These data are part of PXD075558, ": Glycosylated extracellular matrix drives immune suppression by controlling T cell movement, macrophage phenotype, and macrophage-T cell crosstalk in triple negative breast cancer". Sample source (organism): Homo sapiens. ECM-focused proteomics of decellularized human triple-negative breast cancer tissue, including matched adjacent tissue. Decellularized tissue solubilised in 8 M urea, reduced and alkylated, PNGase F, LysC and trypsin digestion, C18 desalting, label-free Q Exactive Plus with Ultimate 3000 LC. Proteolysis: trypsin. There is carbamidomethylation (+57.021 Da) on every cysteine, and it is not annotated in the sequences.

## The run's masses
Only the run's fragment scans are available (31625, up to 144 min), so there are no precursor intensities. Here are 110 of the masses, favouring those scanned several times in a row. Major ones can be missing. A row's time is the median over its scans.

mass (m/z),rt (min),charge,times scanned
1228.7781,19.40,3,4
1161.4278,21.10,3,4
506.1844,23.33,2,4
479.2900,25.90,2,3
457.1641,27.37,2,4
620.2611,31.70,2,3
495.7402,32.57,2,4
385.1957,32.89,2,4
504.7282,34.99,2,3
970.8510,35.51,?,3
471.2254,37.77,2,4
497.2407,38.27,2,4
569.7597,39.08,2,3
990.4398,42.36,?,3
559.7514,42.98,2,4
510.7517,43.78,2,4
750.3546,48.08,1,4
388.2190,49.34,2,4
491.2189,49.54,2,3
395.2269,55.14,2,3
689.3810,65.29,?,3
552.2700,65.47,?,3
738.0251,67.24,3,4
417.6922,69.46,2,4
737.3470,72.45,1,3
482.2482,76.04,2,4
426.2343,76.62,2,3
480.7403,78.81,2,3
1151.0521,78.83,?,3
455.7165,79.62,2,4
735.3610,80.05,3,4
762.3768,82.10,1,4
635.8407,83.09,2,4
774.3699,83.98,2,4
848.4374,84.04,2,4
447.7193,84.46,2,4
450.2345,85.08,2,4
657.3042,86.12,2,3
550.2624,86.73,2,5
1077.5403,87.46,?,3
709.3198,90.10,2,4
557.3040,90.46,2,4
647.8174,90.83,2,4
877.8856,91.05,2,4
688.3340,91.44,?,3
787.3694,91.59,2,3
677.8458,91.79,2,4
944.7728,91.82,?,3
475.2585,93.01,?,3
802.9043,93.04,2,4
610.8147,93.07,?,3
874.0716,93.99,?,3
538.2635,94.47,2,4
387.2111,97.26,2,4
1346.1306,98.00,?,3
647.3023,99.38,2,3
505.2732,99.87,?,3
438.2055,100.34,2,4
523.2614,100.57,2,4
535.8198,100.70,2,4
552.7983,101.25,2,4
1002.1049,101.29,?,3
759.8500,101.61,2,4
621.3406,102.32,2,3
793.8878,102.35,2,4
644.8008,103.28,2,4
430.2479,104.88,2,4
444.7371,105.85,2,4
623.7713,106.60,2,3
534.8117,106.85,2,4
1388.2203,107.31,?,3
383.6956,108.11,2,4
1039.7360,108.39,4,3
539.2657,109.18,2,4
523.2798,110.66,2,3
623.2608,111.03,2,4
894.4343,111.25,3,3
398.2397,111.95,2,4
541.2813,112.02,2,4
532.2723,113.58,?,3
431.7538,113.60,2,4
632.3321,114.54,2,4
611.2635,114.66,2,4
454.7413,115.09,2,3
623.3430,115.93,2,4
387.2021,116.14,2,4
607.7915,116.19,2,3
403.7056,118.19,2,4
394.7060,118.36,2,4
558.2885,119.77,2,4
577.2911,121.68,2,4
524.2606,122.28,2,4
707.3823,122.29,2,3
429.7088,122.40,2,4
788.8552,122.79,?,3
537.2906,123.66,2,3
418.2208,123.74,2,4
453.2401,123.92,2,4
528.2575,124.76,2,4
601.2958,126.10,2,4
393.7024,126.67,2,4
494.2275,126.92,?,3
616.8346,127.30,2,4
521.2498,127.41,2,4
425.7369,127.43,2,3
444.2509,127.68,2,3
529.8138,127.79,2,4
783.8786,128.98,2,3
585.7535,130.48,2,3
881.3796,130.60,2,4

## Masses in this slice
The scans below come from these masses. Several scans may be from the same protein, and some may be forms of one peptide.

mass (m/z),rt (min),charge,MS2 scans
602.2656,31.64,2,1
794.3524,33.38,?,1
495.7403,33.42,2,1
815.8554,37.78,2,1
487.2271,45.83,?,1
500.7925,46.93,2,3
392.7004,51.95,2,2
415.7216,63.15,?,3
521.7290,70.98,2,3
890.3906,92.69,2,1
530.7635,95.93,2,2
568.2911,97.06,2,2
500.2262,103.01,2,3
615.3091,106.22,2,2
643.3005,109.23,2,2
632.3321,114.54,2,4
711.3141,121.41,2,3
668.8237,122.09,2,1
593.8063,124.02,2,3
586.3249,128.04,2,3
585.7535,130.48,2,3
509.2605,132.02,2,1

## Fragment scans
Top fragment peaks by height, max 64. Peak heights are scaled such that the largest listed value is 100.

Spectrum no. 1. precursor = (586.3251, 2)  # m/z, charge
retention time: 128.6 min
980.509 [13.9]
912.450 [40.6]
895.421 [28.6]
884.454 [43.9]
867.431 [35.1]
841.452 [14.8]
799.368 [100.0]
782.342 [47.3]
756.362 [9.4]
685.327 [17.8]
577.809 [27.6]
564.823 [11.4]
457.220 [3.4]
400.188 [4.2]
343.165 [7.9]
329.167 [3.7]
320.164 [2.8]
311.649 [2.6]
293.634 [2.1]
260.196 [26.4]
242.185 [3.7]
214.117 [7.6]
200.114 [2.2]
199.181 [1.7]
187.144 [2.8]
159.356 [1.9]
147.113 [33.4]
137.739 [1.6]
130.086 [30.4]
Best candidate: (carb)-REQEVNILK (confidence 80%) or none of these (confidence 20%)
From: Myosin-9 (MYH9, P35579), if the peptide is right
Peak identities: y1-NH3 (130.086), y1 (147.113), b1 (200.114), internal VN (214.117), y2-H2O (242.185), y2 (260.196), b4^2 (293.634), b5^2 (343.165), b6^2 (400.188), b3 (457.220), precursor-NH3^2 (577.809), b5 (685.327), b6-NH3 (782.342), b6 (799.368), a7 (884.454), b7-NH3 (895.421), b7 (912.450)

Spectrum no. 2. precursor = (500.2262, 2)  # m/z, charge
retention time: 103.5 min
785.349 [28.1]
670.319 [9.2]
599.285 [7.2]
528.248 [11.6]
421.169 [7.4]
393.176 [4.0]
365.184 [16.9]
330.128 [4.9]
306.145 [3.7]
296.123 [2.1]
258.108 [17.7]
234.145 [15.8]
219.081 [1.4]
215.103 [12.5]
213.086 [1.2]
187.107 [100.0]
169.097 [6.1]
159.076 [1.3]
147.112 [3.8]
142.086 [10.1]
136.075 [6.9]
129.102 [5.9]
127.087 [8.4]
Best candidate: DVDAAYMSK (confidence 99%)
From: Keratin, type II cytoskeletal 7 (KRT7, P08729) (or a close relative)
Peak identities: y1-H2O (129.102), Imm-Y (136.075), y1 (147.112), a2 (187.107), b2 (215.103), internal MS (219.081), y2 (234.145), internal DAA (258.108), internal AAY (306.145), b3 (330.128), y3 (365.184), y7^2 (393.176), internal DAAY (421.169), y4 (528.248), y5 (599.285), y6 (670.319), y7 (785.349)

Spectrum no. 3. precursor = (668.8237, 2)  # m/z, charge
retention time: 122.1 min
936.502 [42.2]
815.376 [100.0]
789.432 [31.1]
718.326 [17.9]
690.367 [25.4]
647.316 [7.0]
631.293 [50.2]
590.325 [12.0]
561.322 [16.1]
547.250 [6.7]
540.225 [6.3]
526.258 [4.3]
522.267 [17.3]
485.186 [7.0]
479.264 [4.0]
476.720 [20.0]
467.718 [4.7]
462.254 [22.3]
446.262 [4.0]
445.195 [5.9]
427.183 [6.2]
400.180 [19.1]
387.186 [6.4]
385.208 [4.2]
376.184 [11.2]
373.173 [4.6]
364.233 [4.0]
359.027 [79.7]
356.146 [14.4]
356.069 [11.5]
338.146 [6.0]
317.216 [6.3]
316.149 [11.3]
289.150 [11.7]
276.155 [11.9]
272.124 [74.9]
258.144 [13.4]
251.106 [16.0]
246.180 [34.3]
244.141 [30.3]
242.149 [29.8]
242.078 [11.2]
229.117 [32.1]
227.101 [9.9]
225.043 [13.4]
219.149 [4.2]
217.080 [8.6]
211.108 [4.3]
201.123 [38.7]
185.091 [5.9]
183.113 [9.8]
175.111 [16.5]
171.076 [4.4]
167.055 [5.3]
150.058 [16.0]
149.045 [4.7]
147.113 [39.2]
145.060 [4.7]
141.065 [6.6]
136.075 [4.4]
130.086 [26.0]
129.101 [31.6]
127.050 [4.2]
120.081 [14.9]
Best candidate: (carb)-DLLHPSPEEEK (confidence 80%) or none of these (confidence 20%)
From: Small ribosomal subunit protein eS27 (RPS27, P42677), if the peptide is right
Peak identities: y1-H2O (129.101), y1-NH3 (130.086), y1 (147.113), y2-H2O (258.144), b2 (272.124), y2 (276.155), y5^2 (316.149), internal PEE (356.146), internal LLH (364.233), b3 (385.208), y3-H2O (387.186), y8-H2O^2 (467.718), y8^2 (476.720), internal PEEE (485.186), b4 (522.267), y5 (631.293), y6 (718.326), y7 (815.376)

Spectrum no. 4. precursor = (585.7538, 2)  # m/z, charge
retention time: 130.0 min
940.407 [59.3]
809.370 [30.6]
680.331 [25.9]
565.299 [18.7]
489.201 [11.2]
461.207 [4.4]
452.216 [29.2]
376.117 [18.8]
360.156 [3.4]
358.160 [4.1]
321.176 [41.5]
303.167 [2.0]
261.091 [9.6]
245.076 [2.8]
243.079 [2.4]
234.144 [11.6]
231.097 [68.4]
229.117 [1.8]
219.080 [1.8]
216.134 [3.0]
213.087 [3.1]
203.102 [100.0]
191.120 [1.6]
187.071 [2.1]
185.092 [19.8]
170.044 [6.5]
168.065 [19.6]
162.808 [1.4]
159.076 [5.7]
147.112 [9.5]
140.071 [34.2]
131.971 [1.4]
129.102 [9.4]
Best candidate: TEMEDLMSSK (confidence 99%)
From: Myosin-9 (MYH9, P35579)
Peak identities: y1-H2O (129.102), y1 (147.112), a2 (203.102), b2-H2O (213.087), y2-H2O (216.134), internal MS (219.080), internal DL (229.117), b2 (231.097), y2 (234.144), internal EM-H2O (243.079), internal ED (245.076), internal EM (261.091), y3-H2O (303.167), y3 (321.176), internal EDL (358.160), internal DLM (360.156), internal MED (376.117), y4 (452.216), internal MEDL (489.201), y5 (565.299), y6 (680.331), y7 (809.370), y8 (940.407)

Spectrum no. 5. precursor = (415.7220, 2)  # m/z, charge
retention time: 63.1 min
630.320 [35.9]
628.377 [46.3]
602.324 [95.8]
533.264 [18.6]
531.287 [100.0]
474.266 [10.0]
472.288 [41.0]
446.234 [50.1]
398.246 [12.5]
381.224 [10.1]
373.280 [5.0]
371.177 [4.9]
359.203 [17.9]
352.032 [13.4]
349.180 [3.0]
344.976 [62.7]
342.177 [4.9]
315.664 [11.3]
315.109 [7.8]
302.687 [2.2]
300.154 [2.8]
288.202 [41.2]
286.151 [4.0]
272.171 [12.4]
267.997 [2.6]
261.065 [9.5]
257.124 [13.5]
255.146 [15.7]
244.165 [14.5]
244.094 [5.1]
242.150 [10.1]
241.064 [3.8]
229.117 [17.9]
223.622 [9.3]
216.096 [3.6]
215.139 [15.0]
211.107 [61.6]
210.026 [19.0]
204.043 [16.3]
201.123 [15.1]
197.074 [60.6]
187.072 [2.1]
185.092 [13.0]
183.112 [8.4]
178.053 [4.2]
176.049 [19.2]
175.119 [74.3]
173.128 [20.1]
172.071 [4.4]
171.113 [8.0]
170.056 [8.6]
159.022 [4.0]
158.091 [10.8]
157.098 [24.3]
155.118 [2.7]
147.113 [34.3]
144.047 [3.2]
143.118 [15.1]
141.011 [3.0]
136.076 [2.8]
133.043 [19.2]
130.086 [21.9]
Best candidate: (ac)-SVAGGEIR (confidence 70%) or LSPSPSSR (confidence 10%) or none of these (confidence 20%)
More than one sequence is compatible with the scan.
From: dCTP pyrophosphatase 1 (DCTPP1, Q9H773), if the peptide is right
Peak identities, taking the likeliest candidate: y1-NH3 (158.091), y1 (175.119), a2 (201.123), b2-H2O (211.107), b2 (229.117), internal GGE (244.094), y2 (288.202), b3 (300.154), y4 (474.266), y5 (531.287), y6 (602.324)

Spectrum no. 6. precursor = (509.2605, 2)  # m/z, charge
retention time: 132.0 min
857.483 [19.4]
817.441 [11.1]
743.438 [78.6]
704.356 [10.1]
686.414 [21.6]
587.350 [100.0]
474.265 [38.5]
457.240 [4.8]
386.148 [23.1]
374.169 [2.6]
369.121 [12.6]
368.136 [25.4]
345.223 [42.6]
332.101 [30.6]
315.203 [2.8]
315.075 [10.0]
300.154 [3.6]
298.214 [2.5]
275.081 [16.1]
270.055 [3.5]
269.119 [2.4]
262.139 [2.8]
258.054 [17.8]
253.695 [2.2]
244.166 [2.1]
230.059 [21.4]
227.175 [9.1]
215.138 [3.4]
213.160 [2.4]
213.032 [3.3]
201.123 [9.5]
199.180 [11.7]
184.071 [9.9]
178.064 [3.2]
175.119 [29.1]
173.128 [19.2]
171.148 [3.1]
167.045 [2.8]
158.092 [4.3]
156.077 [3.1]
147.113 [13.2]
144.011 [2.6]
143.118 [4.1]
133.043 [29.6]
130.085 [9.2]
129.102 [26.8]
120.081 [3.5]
Best candidate: CNGVLEGIR (confidence 99%)
From: Myosin-9 (MYH9, P35579) (or a close relative)
Peak identities: a1 (133.043), y1-NH3 (158.092), y1 (175.119), internal VL (213.160), b2-NH3 (258.054), b2 (275.081), internal LEG (300.154), b3-NH3 (315.075), b3 (332.101), y3 (345.223), y4-NH3 (457.240), y4 (474.265), y5 (587.350), y6 (686.414), y7 (743.438), y8 (857.483)

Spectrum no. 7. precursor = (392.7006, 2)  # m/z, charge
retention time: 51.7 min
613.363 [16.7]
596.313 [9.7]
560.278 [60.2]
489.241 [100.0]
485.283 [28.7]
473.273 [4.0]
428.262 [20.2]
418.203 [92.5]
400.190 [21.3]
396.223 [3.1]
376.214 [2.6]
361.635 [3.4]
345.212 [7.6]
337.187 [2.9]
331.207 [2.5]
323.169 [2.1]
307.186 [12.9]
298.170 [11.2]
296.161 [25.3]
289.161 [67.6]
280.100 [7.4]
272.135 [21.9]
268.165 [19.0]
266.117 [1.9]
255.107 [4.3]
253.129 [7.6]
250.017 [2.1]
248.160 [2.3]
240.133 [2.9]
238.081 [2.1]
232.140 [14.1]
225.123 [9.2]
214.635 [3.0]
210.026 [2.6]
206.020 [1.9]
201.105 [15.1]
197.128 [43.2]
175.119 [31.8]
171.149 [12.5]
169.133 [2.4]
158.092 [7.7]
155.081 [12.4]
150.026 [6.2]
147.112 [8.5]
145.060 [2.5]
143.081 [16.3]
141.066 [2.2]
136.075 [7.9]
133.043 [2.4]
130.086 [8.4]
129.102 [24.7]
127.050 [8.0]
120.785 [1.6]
Best candidate: (pyro)-QLAAENR (confidence 99%)
From: Myosin-9 (MYH9, P35579)
Peak identities: internal AA (143.081), y1-NH3 (158.092), y1 (175.119), a2 (197.128), b2 (225.123), a3 (268.165), y2-NH3 (272.135), y2 (289.161), b3 (296.161), y6^2 (337.187), y3-H2O (400.190), y3 (418.203), y4 (489.241), y5 (560.278)

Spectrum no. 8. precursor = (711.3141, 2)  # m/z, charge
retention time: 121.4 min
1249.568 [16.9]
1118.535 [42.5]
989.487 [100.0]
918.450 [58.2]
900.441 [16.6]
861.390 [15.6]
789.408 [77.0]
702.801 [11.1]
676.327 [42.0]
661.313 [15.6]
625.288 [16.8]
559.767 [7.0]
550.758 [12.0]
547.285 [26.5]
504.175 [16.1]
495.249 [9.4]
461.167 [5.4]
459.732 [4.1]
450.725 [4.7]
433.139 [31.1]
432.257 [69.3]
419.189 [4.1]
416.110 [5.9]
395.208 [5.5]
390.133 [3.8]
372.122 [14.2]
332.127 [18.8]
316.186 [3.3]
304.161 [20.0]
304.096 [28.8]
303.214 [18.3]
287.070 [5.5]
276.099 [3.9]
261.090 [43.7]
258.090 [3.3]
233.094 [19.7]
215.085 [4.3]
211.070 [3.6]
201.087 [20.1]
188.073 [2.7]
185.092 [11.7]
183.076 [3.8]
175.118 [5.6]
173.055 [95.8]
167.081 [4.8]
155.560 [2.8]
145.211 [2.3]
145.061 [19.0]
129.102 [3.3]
Best candidate: (carb)-EMEAELEDERK (confidence 90%)
From: Myosin-9 (MYH9, P35579)
Peak identities: y1-H2O (129.102), a1 (145.061), b1 (173.055), internal EA-H2O (183.076), internal EA (201.087), internal ME-CO (233.094), internal ME (261.090), a2 (276.099), y2 (303.214), b2 (304.096), internal MEA (332.127), y6^2 (395.208), y3 (432.257), b3 (433.139), y7-H2O^2 (450.725), y7^2 (459.732), internal MEAE (461.167), y8^2 (495.249), b4 (504.175), y4 (547.285), y9-H2O^2 (550.758), y9^2 (559.767), y10^2 (625.288), y5 (676.327), precursor-NH3^2 (702.801), y6 (789.408), y7-H2O (900.441), y7 (918.450), y8 (989.487), y9 (1118.535), y10 (1249.568)

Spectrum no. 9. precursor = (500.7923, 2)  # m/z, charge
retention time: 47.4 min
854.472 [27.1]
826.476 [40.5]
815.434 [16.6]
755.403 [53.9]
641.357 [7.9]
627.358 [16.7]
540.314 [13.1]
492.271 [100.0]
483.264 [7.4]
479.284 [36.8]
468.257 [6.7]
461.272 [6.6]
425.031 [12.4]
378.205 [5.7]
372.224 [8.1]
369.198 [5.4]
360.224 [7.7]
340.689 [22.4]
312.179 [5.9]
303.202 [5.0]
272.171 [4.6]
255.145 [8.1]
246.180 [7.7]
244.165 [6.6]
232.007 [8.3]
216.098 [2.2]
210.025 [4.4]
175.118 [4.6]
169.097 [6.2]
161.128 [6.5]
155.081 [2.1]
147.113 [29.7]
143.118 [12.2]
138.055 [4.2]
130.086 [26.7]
Best candidate: (carb)-LSPKASQVK (confidence 60%) or none of these (confidence 40%)
From: Neuron navigator 2 (NAV2, Q8IVL1), if the peptide is right
Peak identities: y1-NH3 (130.086), y1 (147.113), internal SQ (216.098), y2 (246.180), b7-H2O^2 (369.198), b7^2 (378.205), y4 (461.272), b5 (540.314), b7 (755.403), y8-H2O (826.476), b8 (854.472)

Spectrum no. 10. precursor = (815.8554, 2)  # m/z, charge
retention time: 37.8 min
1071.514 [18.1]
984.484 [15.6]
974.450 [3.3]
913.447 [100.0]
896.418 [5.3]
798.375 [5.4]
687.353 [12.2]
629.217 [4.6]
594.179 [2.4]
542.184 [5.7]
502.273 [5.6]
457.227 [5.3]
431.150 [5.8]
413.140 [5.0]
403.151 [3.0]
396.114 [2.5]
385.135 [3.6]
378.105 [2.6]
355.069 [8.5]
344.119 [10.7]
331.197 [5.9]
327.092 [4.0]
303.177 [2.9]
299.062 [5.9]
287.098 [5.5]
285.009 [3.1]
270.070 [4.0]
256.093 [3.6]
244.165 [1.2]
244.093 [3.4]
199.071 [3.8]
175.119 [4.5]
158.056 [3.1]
Best candidate: (carb)-NEGSESAPEGQAQQR (confidence 85%) or none of these (confidence 15%)
From: Y-box-binding protein 1 (YBX1, P67809)
Peak identities: b1 (158.056), y1 (175.119), b2-NH3 (270.070), b2 (287.098), y2 (303.177), b3-NH3 (327.092), b3 (344.119), b4-H2O (413.140), b4 (431.150), y8^2 (457.227), y4 (502.273), b5-H2O (542.184), b6-H2O (629.217), y6 (687.353), y8-NH3 (896.418), y8 (913.447), y9 (984.484), y10 (1071.514)

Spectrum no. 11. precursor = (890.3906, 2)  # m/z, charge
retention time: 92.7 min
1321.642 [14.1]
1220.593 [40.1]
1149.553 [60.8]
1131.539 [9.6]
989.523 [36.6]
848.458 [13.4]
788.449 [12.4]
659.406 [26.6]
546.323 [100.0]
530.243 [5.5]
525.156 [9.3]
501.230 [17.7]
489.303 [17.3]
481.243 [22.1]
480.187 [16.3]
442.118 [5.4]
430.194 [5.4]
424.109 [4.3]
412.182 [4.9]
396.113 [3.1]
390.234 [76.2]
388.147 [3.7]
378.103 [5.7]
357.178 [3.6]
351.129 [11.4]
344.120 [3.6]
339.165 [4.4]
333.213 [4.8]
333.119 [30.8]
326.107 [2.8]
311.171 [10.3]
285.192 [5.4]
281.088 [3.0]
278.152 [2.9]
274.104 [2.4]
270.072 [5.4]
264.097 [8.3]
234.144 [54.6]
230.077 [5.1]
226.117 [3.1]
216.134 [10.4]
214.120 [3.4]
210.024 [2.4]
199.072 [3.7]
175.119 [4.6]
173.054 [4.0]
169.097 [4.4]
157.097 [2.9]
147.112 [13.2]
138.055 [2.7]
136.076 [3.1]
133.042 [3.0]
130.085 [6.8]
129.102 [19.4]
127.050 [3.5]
Best candidate: GDNGDTACSNEIGVGVSK (confidence 99%)
From: Fibrillin-1 (FBN1, P35555)
Peak identities: y1-H2O (129.102), y1-NH3 (130.085), Imm-C(cam) (133.042), y1 (147.112), internal GV (157.097), b2 (173.054), internal GVG (214.120), y2-H2O (216.134), internal DN (230.077), y2 (234.144), b3-NH3 (270.072), internal GDT (274.104), b4-H2O (326.107), internal TAC (333.119), y3 (333.213), internal NEI-H2O (339.165), b4 (344.120), internal NEI (357.178), internal NGDT (388.147), y4 (390.234), b5-NH3 (442.118), y5 (489.303), y6 (546.323), y7 (659.406), y8 (788.449), y10 (989.523), y11-H2O (1131.539), y11 (1149.553), y12 (1220.593), y13 (1321.642)

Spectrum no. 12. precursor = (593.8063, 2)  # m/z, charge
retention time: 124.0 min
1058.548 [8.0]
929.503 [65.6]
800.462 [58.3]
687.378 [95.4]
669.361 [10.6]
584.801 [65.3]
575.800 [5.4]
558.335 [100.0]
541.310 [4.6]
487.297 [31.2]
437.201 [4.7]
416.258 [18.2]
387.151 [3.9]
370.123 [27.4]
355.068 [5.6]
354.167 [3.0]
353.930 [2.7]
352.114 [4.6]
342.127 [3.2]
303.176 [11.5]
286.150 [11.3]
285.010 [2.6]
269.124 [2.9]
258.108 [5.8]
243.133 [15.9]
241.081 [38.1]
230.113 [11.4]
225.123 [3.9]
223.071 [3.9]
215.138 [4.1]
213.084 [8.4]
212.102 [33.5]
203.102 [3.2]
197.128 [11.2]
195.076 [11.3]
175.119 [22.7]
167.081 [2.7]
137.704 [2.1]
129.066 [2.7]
Best candidate: QEELEAALQR (confidence 99%)
From: Keratin, type II cytoskeletal 7 (KRT7, P08729) (or a close relative)
Peak identities: y1 (175.119), internal EL-CO (215.138), internal EL-H2O (225.123), a2 (230.113), b2-NH3 (241.081), internal EL (243.133), b2 (258.108), y2-NH3 (286.150), y2 (303.176), b3-NH3 (370.123), b3 (387.151), y3 (416.258), y4 (487.297), y5-NH3 (541.310), y5 (558.335), precursor-H2O^2 (584.801), y6-H2O (669.361), y6 (687.378), y7 (800.462), y8 (929.503), y9 (1058.548)

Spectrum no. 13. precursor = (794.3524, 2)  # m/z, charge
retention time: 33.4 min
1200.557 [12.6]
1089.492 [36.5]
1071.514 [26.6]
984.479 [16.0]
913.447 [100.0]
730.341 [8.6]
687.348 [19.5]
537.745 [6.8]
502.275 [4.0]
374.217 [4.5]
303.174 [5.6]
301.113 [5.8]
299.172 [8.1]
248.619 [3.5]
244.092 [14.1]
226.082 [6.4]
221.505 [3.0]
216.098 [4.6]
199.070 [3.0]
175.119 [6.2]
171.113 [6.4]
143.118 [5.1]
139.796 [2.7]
Against scan 10, the neutral mass is about 43.01 Da lighter. The peaks in common include scan 10's y1, y2, y4, y6, y8, y9 and y10. Moved by the same mass: that scan's b2 to 244.092, b3 to 301.113.
Best candidate: NEGSESAPEGQAQQR (confidence 99%)
From: Y-box-binding protein 1 (YBX1, P67809)
Peak identities: y1 (175.119), a2 (216.098), b2-H2O (226.082), b2 (244.092), b3 (301.113), y2 (303.174), y4 (502.275), y6 (687.348), y8 (913.447), y9 (984.479), y10 (1071.514), y11 (1200.557)

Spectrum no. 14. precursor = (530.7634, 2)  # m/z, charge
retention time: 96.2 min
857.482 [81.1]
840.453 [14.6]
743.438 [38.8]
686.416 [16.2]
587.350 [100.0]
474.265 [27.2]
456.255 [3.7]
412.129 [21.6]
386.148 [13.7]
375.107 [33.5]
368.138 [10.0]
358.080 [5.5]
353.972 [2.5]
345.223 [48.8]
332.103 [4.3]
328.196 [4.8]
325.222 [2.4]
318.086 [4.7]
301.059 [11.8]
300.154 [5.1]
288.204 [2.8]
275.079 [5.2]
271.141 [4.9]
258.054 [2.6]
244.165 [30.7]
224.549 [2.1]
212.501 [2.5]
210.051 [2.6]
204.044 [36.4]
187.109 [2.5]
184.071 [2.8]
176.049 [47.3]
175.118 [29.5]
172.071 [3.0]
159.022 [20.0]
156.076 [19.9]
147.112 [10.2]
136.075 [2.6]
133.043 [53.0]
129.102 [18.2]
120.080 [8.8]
Compared with scan 6, this peptide measures about 43.01 Da heavier. Shared peaks include that scan's y1, y3, y4, y5, y6, y7 and y8. Moved by the same mass: that scan's b2 to 318.086, b3 to 375.107.
Best candidate: (carb)-CNGVLEGIR (confidence 90%)
From: Myosin-9 (MYH9, P35579) (or a close relative)
Peak identities: Imm-C(cam) (133.043), internal NG (172.071), y1 (175.118), a1 (176.049), b1 (204.044), internal NGV (271.141), y2 (288.204), internal LEG (300.154), b2-NH3 (301.059), b2 (318.086), y3-NH3 (328.196), y3 (345.223), b3-NH3 (358.080), b3 (375.107), y4-H2O (456.255), y4 (474.265), y5 (587.350), y6 (686.416), y7 (743.438), y8-NH3 (840.453), y8 (857.482)

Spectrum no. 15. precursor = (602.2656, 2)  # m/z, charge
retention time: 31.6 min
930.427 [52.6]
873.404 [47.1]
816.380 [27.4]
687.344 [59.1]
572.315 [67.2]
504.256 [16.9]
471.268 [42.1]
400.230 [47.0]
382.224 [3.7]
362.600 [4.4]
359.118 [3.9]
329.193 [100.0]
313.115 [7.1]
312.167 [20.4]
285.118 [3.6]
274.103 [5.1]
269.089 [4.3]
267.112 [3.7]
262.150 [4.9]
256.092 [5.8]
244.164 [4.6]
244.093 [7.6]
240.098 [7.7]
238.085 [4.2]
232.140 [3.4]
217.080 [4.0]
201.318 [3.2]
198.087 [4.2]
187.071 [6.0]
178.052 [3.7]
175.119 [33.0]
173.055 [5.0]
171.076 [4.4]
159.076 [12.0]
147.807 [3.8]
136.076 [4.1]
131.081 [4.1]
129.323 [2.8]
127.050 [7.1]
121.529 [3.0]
Best candidate: GDTGGEDTAAPGR (confidence 99%)
From: dCTP pyrophosphatase 1 (DCTPP1, Q9H773)
Peak identities: internal TG-CO (131.081), internal TG (159.076), b2 (173.055), y1 (175.119), internal GE (187.071), internal DT (217.080), y2 (232.140), internal GGE (244.093), b3-H2O (256.092), b3 (274.103), y3-NH3 (312.167), b4-H2O (313.115), y3 (329.193), internal GGED (359.118), y4 (400.230), y5 (471.268), y6 (572.315), y7 (687.344), y8 (816.380), y9 (873.404), y10 (930.427)

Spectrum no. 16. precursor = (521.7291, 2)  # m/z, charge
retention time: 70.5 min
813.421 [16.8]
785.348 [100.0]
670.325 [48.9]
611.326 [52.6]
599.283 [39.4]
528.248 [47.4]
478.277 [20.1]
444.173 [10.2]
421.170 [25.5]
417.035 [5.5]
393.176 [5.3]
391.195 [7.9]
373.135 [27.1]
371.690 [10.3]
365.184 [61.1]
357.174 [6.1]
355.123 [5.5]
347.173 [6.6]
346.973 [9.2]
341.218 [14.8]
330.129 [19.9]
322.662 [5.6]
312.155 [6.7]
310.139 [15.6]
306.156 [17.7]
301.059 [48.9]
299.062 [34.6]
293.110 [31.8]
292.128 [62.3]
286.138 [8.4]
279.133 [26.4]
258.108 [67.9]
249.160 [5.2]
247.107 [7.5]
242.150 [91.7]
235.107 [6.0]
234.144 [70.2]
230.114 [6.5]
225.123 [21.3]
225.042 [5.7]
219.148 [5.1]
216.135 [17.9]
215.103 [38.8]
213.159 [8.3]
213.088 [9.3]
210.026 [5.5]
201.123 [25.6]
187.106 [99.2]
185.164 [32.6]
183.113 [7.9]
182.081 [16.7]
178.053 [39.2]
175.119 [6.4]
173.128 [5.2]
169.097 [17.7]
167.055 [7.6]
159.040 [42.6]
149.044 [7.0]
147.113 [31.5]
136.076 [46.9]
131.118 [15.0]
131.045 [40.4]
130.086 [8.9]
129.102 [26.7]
Against scan 2, the neutral mass is about 43.01 Da heavier. Recurring here: that scan's y1, y2, y3, y4, y5, y6, y7 and y7^2. Shifted by that mass: that scan's b2 to 258.108, b3 to 373.135.
Best candidate: (carb)-DVDAAYMSK (confidence 90%)
From: Keratin, type II cytoskeletal 7 (KRT7, P08729) (or a close relative)
Peak identities: y1-H2O (129.102), y1-NH3 (130.086), a1 (131.045), Imm-Y (136.076), y1 (147.113), b1 (159.040), internal VD-CO (187.106), internal VD (215.103), y2-H2O (216.135), a2 (230.114), y2 (234.144), internal AY (235.107), b2 (258.108), internal VDA (286.138), y3-H2O (347.173), b3-H2O (355.123), internal VDAA (357.174), y3 (365.184), b3 (373.135), y7^2 (393.176), internal DAAY (421.170), b4 (444.173), y4 (528.248), y5 (599.283), y6 (670.325), y7 (785.348)

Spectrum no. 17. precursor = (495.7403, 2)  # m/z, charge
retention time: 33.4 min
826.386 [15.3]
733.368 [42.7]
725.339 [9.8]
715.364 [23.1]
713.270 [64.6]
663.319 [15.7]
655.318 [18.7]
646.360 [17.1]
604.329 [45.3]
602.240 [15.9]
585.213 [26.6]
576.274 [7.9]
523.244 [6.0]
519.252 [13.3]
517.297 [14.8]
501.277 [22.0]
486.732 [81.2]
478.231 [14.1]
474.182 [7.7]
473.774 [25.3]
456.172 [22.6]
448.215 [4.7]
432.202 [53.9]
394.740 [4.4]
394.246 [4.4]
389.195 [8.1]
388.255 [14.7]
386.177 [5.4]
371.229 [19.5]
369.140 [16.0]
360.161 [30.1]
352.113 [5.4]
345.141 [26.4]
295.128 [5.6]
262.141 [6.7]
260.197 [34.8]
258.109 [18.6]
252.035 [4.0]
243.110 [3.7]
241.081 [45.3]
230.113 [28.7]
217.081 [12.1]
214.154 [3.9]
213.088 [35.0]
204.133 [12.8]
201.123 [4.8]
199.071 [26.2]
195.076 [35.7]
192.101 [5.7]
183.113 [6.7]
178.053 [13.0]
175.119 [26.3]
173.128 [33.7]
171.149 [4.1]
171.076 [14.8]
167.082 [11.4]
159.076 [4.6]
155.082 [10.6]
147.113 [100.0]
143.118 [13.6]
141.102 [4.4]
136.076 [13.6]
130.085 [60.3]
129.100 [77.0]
Best candidate: QEESEQIK (confidence 99%)
From: Keratin, type II cytoskeletal 7 (KRT7, P08729) (or a close relative)
Peak identities: y1-NH3 (130.085), y1 (147.113), internal ES-H2O (199.071), internal ES (217.081), a2 (230.113), b2-NH3 (241.081), b2 (258.109), y2 (260.197), internal SEQ (345.141), b3-H2O (369.140), y3-NH3 (371.229), y3 (388.255), b4-H2O (456.172), b4 (474.182), precursor-H2O^2 (486.732), y4 (517.297), b5-H2O (585.213), y5 (604.329), b6-H2O (713.270), y6-H2O (715.364), y6 (733.368)

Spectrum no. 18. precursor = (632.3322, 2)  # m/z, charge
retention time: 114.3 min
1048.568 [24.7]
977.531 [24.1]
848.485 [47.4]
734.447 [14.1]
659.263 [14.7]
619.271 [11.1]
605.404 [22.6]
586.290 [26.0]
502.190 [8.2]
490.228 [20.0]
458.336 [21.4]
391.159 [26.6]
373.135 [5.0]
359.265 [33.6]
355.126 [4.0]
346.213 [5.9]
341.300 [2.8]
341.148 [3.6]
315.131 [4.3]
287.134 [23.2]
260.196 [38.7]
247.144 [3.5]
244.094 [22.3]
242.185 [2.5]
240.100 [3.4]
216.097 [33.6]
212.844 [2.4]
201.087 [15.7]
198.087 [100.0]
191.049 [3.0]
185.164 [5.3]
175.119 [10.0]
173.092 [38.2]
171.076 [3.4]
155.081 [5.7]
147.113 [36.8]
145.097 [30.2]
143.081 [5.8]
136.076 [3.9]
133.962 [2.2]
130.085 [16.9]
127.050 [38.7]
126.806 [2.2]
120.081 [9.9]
Best candidate: (carb)-TAAENEFVVLK (confidence 90%)
From: Keratin, type II cytoskeletal 7 (KRT7, P08729) (or a close relative)
Peak identities: Imm-F (120.081), y1-NH3 (130.085), internal AA (143.081), y1 (147.113), internal AE-CO (173.092), b2-H2O (198.087), internal AE (201.087), b2 (216.097), y2-H2O (242.185), internal EN (244.094), internal FV (247.144), y2 (260.196), b3 (287.134), internal AEN (315.131), internal FVV (346.213), internal ENE-H2O (355.126), y3 (359.265), internal ENE (373.135), internal NEF (391.159), y4 (458.336), internal NEFV (490.228), y5 (605.404), b6 (659.263), y6 (734.447), y7 (848.485), y8 (977.531), y9 (1048.568)

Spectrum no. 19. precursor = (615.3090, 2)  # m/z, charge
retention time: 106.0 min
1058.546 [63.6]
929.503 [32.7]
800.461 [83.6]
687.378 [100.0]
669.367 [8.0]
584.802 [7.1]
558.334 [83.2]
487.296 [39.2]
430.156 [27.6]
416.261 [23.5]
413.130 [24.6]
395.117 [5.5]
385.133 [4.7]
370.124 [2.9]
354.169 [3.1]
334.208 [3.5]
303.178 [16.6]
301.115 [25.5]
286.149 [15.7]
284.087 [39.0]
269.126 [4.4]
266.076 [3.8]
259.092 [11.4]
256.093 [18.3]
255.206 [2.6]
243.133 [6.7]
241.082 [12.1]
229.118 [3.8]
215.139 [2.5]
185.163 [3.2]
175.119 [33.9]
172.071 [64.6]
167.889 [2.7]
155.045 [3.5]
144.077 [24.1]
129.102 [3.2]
Relative to scan 12, the neutral mass is about 43.01 Da heavier. Shared peaks include that scan's y2, y3, y4, y5, y6, y7, y8 and y9. Moved by the same mass: scan 12's b2 to 301.115, b3 to 430.156.
Best candidate: (carb)-QEELEAALQR (confidence 75%) or none of these (confidence 25%)
From: Keratin, type II cytoskeletal 7 (KRT7, P08729) (or a close relative), if the peptide is right
Peak identities: a1 (144.077), b1 (172.071), y1 (175.119), internal EL-CO (215.139), internal EE-H2O (241.082), internal EL (243.133), internal EE (259.092), b2-NH3 (284.087), y2-NH3 (286.149), b2 (301.115), y2 (303.178), b3-NH3 (413.130), y3 (416.261), b3 (430.156), y4 (487.296), y5 (558.334), y6-H2O (669.367), y6 (687.378), y7 (800.461), y8 (929.503), y9 (1058.546)

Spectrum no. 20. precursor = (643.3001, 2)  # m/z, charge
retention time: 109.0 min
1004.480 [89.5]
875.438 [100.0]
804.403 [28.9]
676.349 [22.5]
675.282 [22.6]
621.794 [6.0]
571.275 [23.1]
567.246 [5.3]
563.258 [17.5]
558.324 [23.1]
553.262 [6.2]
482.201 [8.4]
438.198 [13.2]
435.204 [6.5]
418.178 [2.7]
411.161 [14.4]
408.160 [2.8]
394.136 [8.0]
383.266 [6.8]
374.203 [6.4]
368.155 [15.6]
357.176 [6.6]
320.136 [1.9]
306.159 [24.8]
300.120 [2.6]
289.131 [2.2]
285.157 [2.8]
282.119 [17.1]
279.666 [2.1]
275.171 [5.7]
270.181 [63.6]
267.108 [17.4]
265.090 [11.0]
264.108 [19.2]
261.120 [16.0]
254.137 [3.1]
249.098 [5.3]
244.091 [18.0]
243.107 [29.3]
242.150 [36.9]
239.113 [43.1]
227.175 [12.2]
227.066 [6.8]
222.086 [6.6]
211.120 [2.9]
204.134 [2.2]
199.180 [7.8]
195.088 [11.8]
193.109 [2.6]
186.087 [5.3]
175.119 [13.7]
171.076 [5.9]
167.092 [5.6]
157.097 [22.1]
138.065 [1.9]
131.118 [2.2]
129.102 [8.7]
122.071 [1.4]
Best candidate: (carb)-THEAQIQEMR (confidence 90%)
From: Myosin-9 (MYH9, P35579)
Peak identities: y1 (175.119), internal HE-CO (239.113), internal QI (242.150), internal HE-H2O (249.098), b2-H2O (264.108), internal HE (267.108), b2 (282.119), y2-NH3 (289.131), y2 (306.159), b3 (411.161), y3-NH3 (418.178), y3 (435.204), b4 (482.201), y4 (563.258), y9^2 (571.275), y5 (676.349), y6 (804.403), y7 (875.438), y8 (1004.480)

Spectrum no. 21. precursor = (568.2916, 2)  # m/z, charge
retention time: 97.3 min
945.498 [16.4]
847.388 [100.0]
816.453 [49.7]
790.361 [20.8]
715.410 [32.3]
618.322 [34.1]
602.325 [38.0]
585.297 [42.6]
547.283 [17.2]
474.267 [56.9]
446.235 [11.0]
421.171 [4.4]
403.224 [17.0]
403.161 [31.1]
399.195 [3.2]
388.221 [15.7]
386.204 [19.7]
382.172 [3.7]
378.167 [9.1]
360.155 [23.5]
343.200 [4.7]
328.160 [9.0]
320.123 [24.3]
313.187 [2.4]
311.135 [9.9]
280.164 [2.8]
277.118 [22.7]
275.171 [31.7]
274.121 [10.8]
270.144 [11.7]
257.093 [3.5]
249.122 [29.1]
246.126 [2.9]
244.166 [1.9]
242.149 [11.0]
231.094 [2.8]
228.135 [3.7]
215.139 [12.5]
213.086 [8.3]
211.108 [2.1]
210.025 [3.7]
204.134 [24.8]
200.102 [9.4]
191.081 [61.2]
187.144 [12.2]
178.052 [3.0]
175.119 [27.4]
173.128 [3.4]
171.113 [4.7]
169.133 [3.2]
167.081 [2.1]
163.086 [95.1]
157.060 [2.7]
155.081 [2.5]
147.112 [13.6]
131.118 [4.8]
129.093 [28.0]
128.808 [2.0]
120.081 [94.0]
Best candidate: (carb)-FETLQAQAGK (confidence 90%)
From: Keratin, type II cytoskeletal 7 (KRT7, P08729) (or a close relative)
Peak identities: Imm-F (120.081), y1 (147.112), a1 (163.086), internal TL-CO (187.144), b1 (191.081), internal QA (200.102), y2 (204.134), internal TL (215.139), internal LQ (242.149), y3 (275.171), internal LQA (313.187), b2 (320.123), internal QAQ (328.160), internal TLQ (343.200), y4-NH3 (386.204), internal QAQA (399.195), b3-H2O (403.161), b3 (421.171), y5 (474.267), y6-NH3 (585.297), y6 (602.325), y7 (715.410), y8 (816.453), y9 (945.498)

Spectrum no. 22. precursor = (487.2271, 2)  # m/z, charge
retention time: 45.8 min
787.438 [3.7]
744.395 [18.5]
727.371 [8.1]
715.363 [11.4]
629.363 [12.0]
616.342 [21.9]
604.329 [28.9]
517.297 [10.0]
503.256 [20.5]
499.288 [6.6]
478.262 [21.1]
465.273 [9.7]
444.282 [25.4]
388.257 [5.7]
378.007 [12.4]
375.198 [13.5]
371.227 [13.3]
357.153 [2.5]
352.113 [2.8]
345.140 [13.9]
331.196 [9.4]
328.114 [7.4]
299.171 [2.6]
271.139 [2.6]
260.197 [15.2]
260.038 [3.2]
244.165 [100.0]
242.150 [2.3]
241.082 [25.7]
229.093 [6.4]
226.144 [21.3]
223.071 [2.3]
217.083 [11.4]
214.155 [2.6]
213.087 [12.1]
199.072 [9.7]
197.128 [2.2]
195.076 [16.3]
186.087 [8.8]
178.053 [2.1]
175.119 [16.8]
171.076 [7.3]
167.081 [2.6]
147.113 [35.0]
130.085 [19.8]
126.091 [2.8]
Compared with scan 17, this peptide measures about 17.03 Da lighter. Shared peaks include that scan's y1, y2, y3, y4 and y5. Shifted by that mass: that scan's b2 to 241.082.
Best candidate: (pyro)-QEESEQIK (confidence 99%)
From: Keratin, type II cytoskeletal 7 (KRT7, P08729) (or a close relative)
Peak identities: y1-NH3 (130.085), y1 (147.113), a2 (213.087), b2-H2O (223.071), b2 (241.082), y2 (260.197), internal SEQ (345.140), b3-H2O (352.113), y3-NH3 (371.227), y3 (388.257), y4-H2O (499.288), y4 (517.297), y5 (604.329), y6-H2O (715.363)

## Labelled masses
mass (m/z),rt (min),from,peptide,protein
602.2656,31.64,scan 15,GDTGGEDTAAPGR,DCTPP1
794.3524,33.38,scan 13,NEGSESAPEGQAQQR,YBX1
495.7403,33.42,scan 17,QEESEQIK,KRT7 (or a close relative)
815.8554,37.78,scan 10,(carb)-NEGSESAPEGQAQQR,YBX1
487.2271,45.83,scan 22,(pyro)-QEESEQIK,KRT7 (or a close relative)
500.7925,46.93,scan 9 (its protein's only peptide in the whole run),(carb)-LSPKASQVK (uncertain),"NAV2, if the peptide is right (rests on one peptide)"
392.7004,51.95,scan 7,(pyro)-QLAAENR,MYH9
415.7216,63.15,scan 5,(ac)-SVAGGEIR (uncertain),"DCTPP1, if the peptide is right"
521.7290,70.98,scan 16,(carb)-DVDAAYMSK,KRT7 (or a close relative)
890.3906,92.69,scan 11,GDNGDTACSNEIGVGVSK,FBN1
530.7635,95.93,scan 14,(carb)-CNGVLEGIR,MYH9 (or a close relative)
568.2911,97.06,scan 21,(carb)-FETLQAQAGK,KRT7 (or a close relative)
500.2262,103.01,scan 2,DVDAAYMSK,KRT7 (or a close relative)
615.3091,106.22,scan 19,(carb)-QEELEAALQR (uncertain),"KRT7 (or a close relative), if the peptide is right"
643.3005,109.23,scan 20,(carb)-THEAQIQEMR,MYH9
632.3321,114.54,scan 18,(carb)-TAAENEFVVLK,KRT7 (or a close relative)
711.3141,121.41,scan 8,(carb)-EMEAELEDERK,MYH9
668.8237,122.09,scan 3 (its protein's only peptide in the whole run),(carb)-DLLHPSPEEEK (uncertain),"RPS27, if the peptide is right (rests on one peptide)"
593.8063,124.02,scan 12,QEELEAALQR,KRT7 (or a close relative)
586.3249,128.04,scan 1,(carb)-REQEVNILK (uncertain),"MYH9, if the peptide is right"
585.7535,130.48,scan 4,TEMEDLMSSK,MYH9
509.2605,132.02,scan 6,CNGVLEGIR,MYH9 (or a close relative)

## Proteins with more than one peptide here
- Scans 2, 12, 16, 17, 18, 21 and 22: 5 peptides of Keratin, type II cytoskeletal 7 (KRT7, P08729). These scans cover residues 89-96, 188-198, 200-208, 287-296 and 354-363 of its 469 residues. 1 of the peptides could also come from a close relative. Scan 19 may belong here too.
- Scans 4, 6, 7, 8, 14 and 20: 5 peptides of Myosin-9 (MYH9, P35579). These scans cover residues 694-702, 861-867, 1182-1191, 1504-1513 and 1593-1603 of its 1960 residues. 1 of the peptides could also come from a close relative. Scan 1 may belong here too.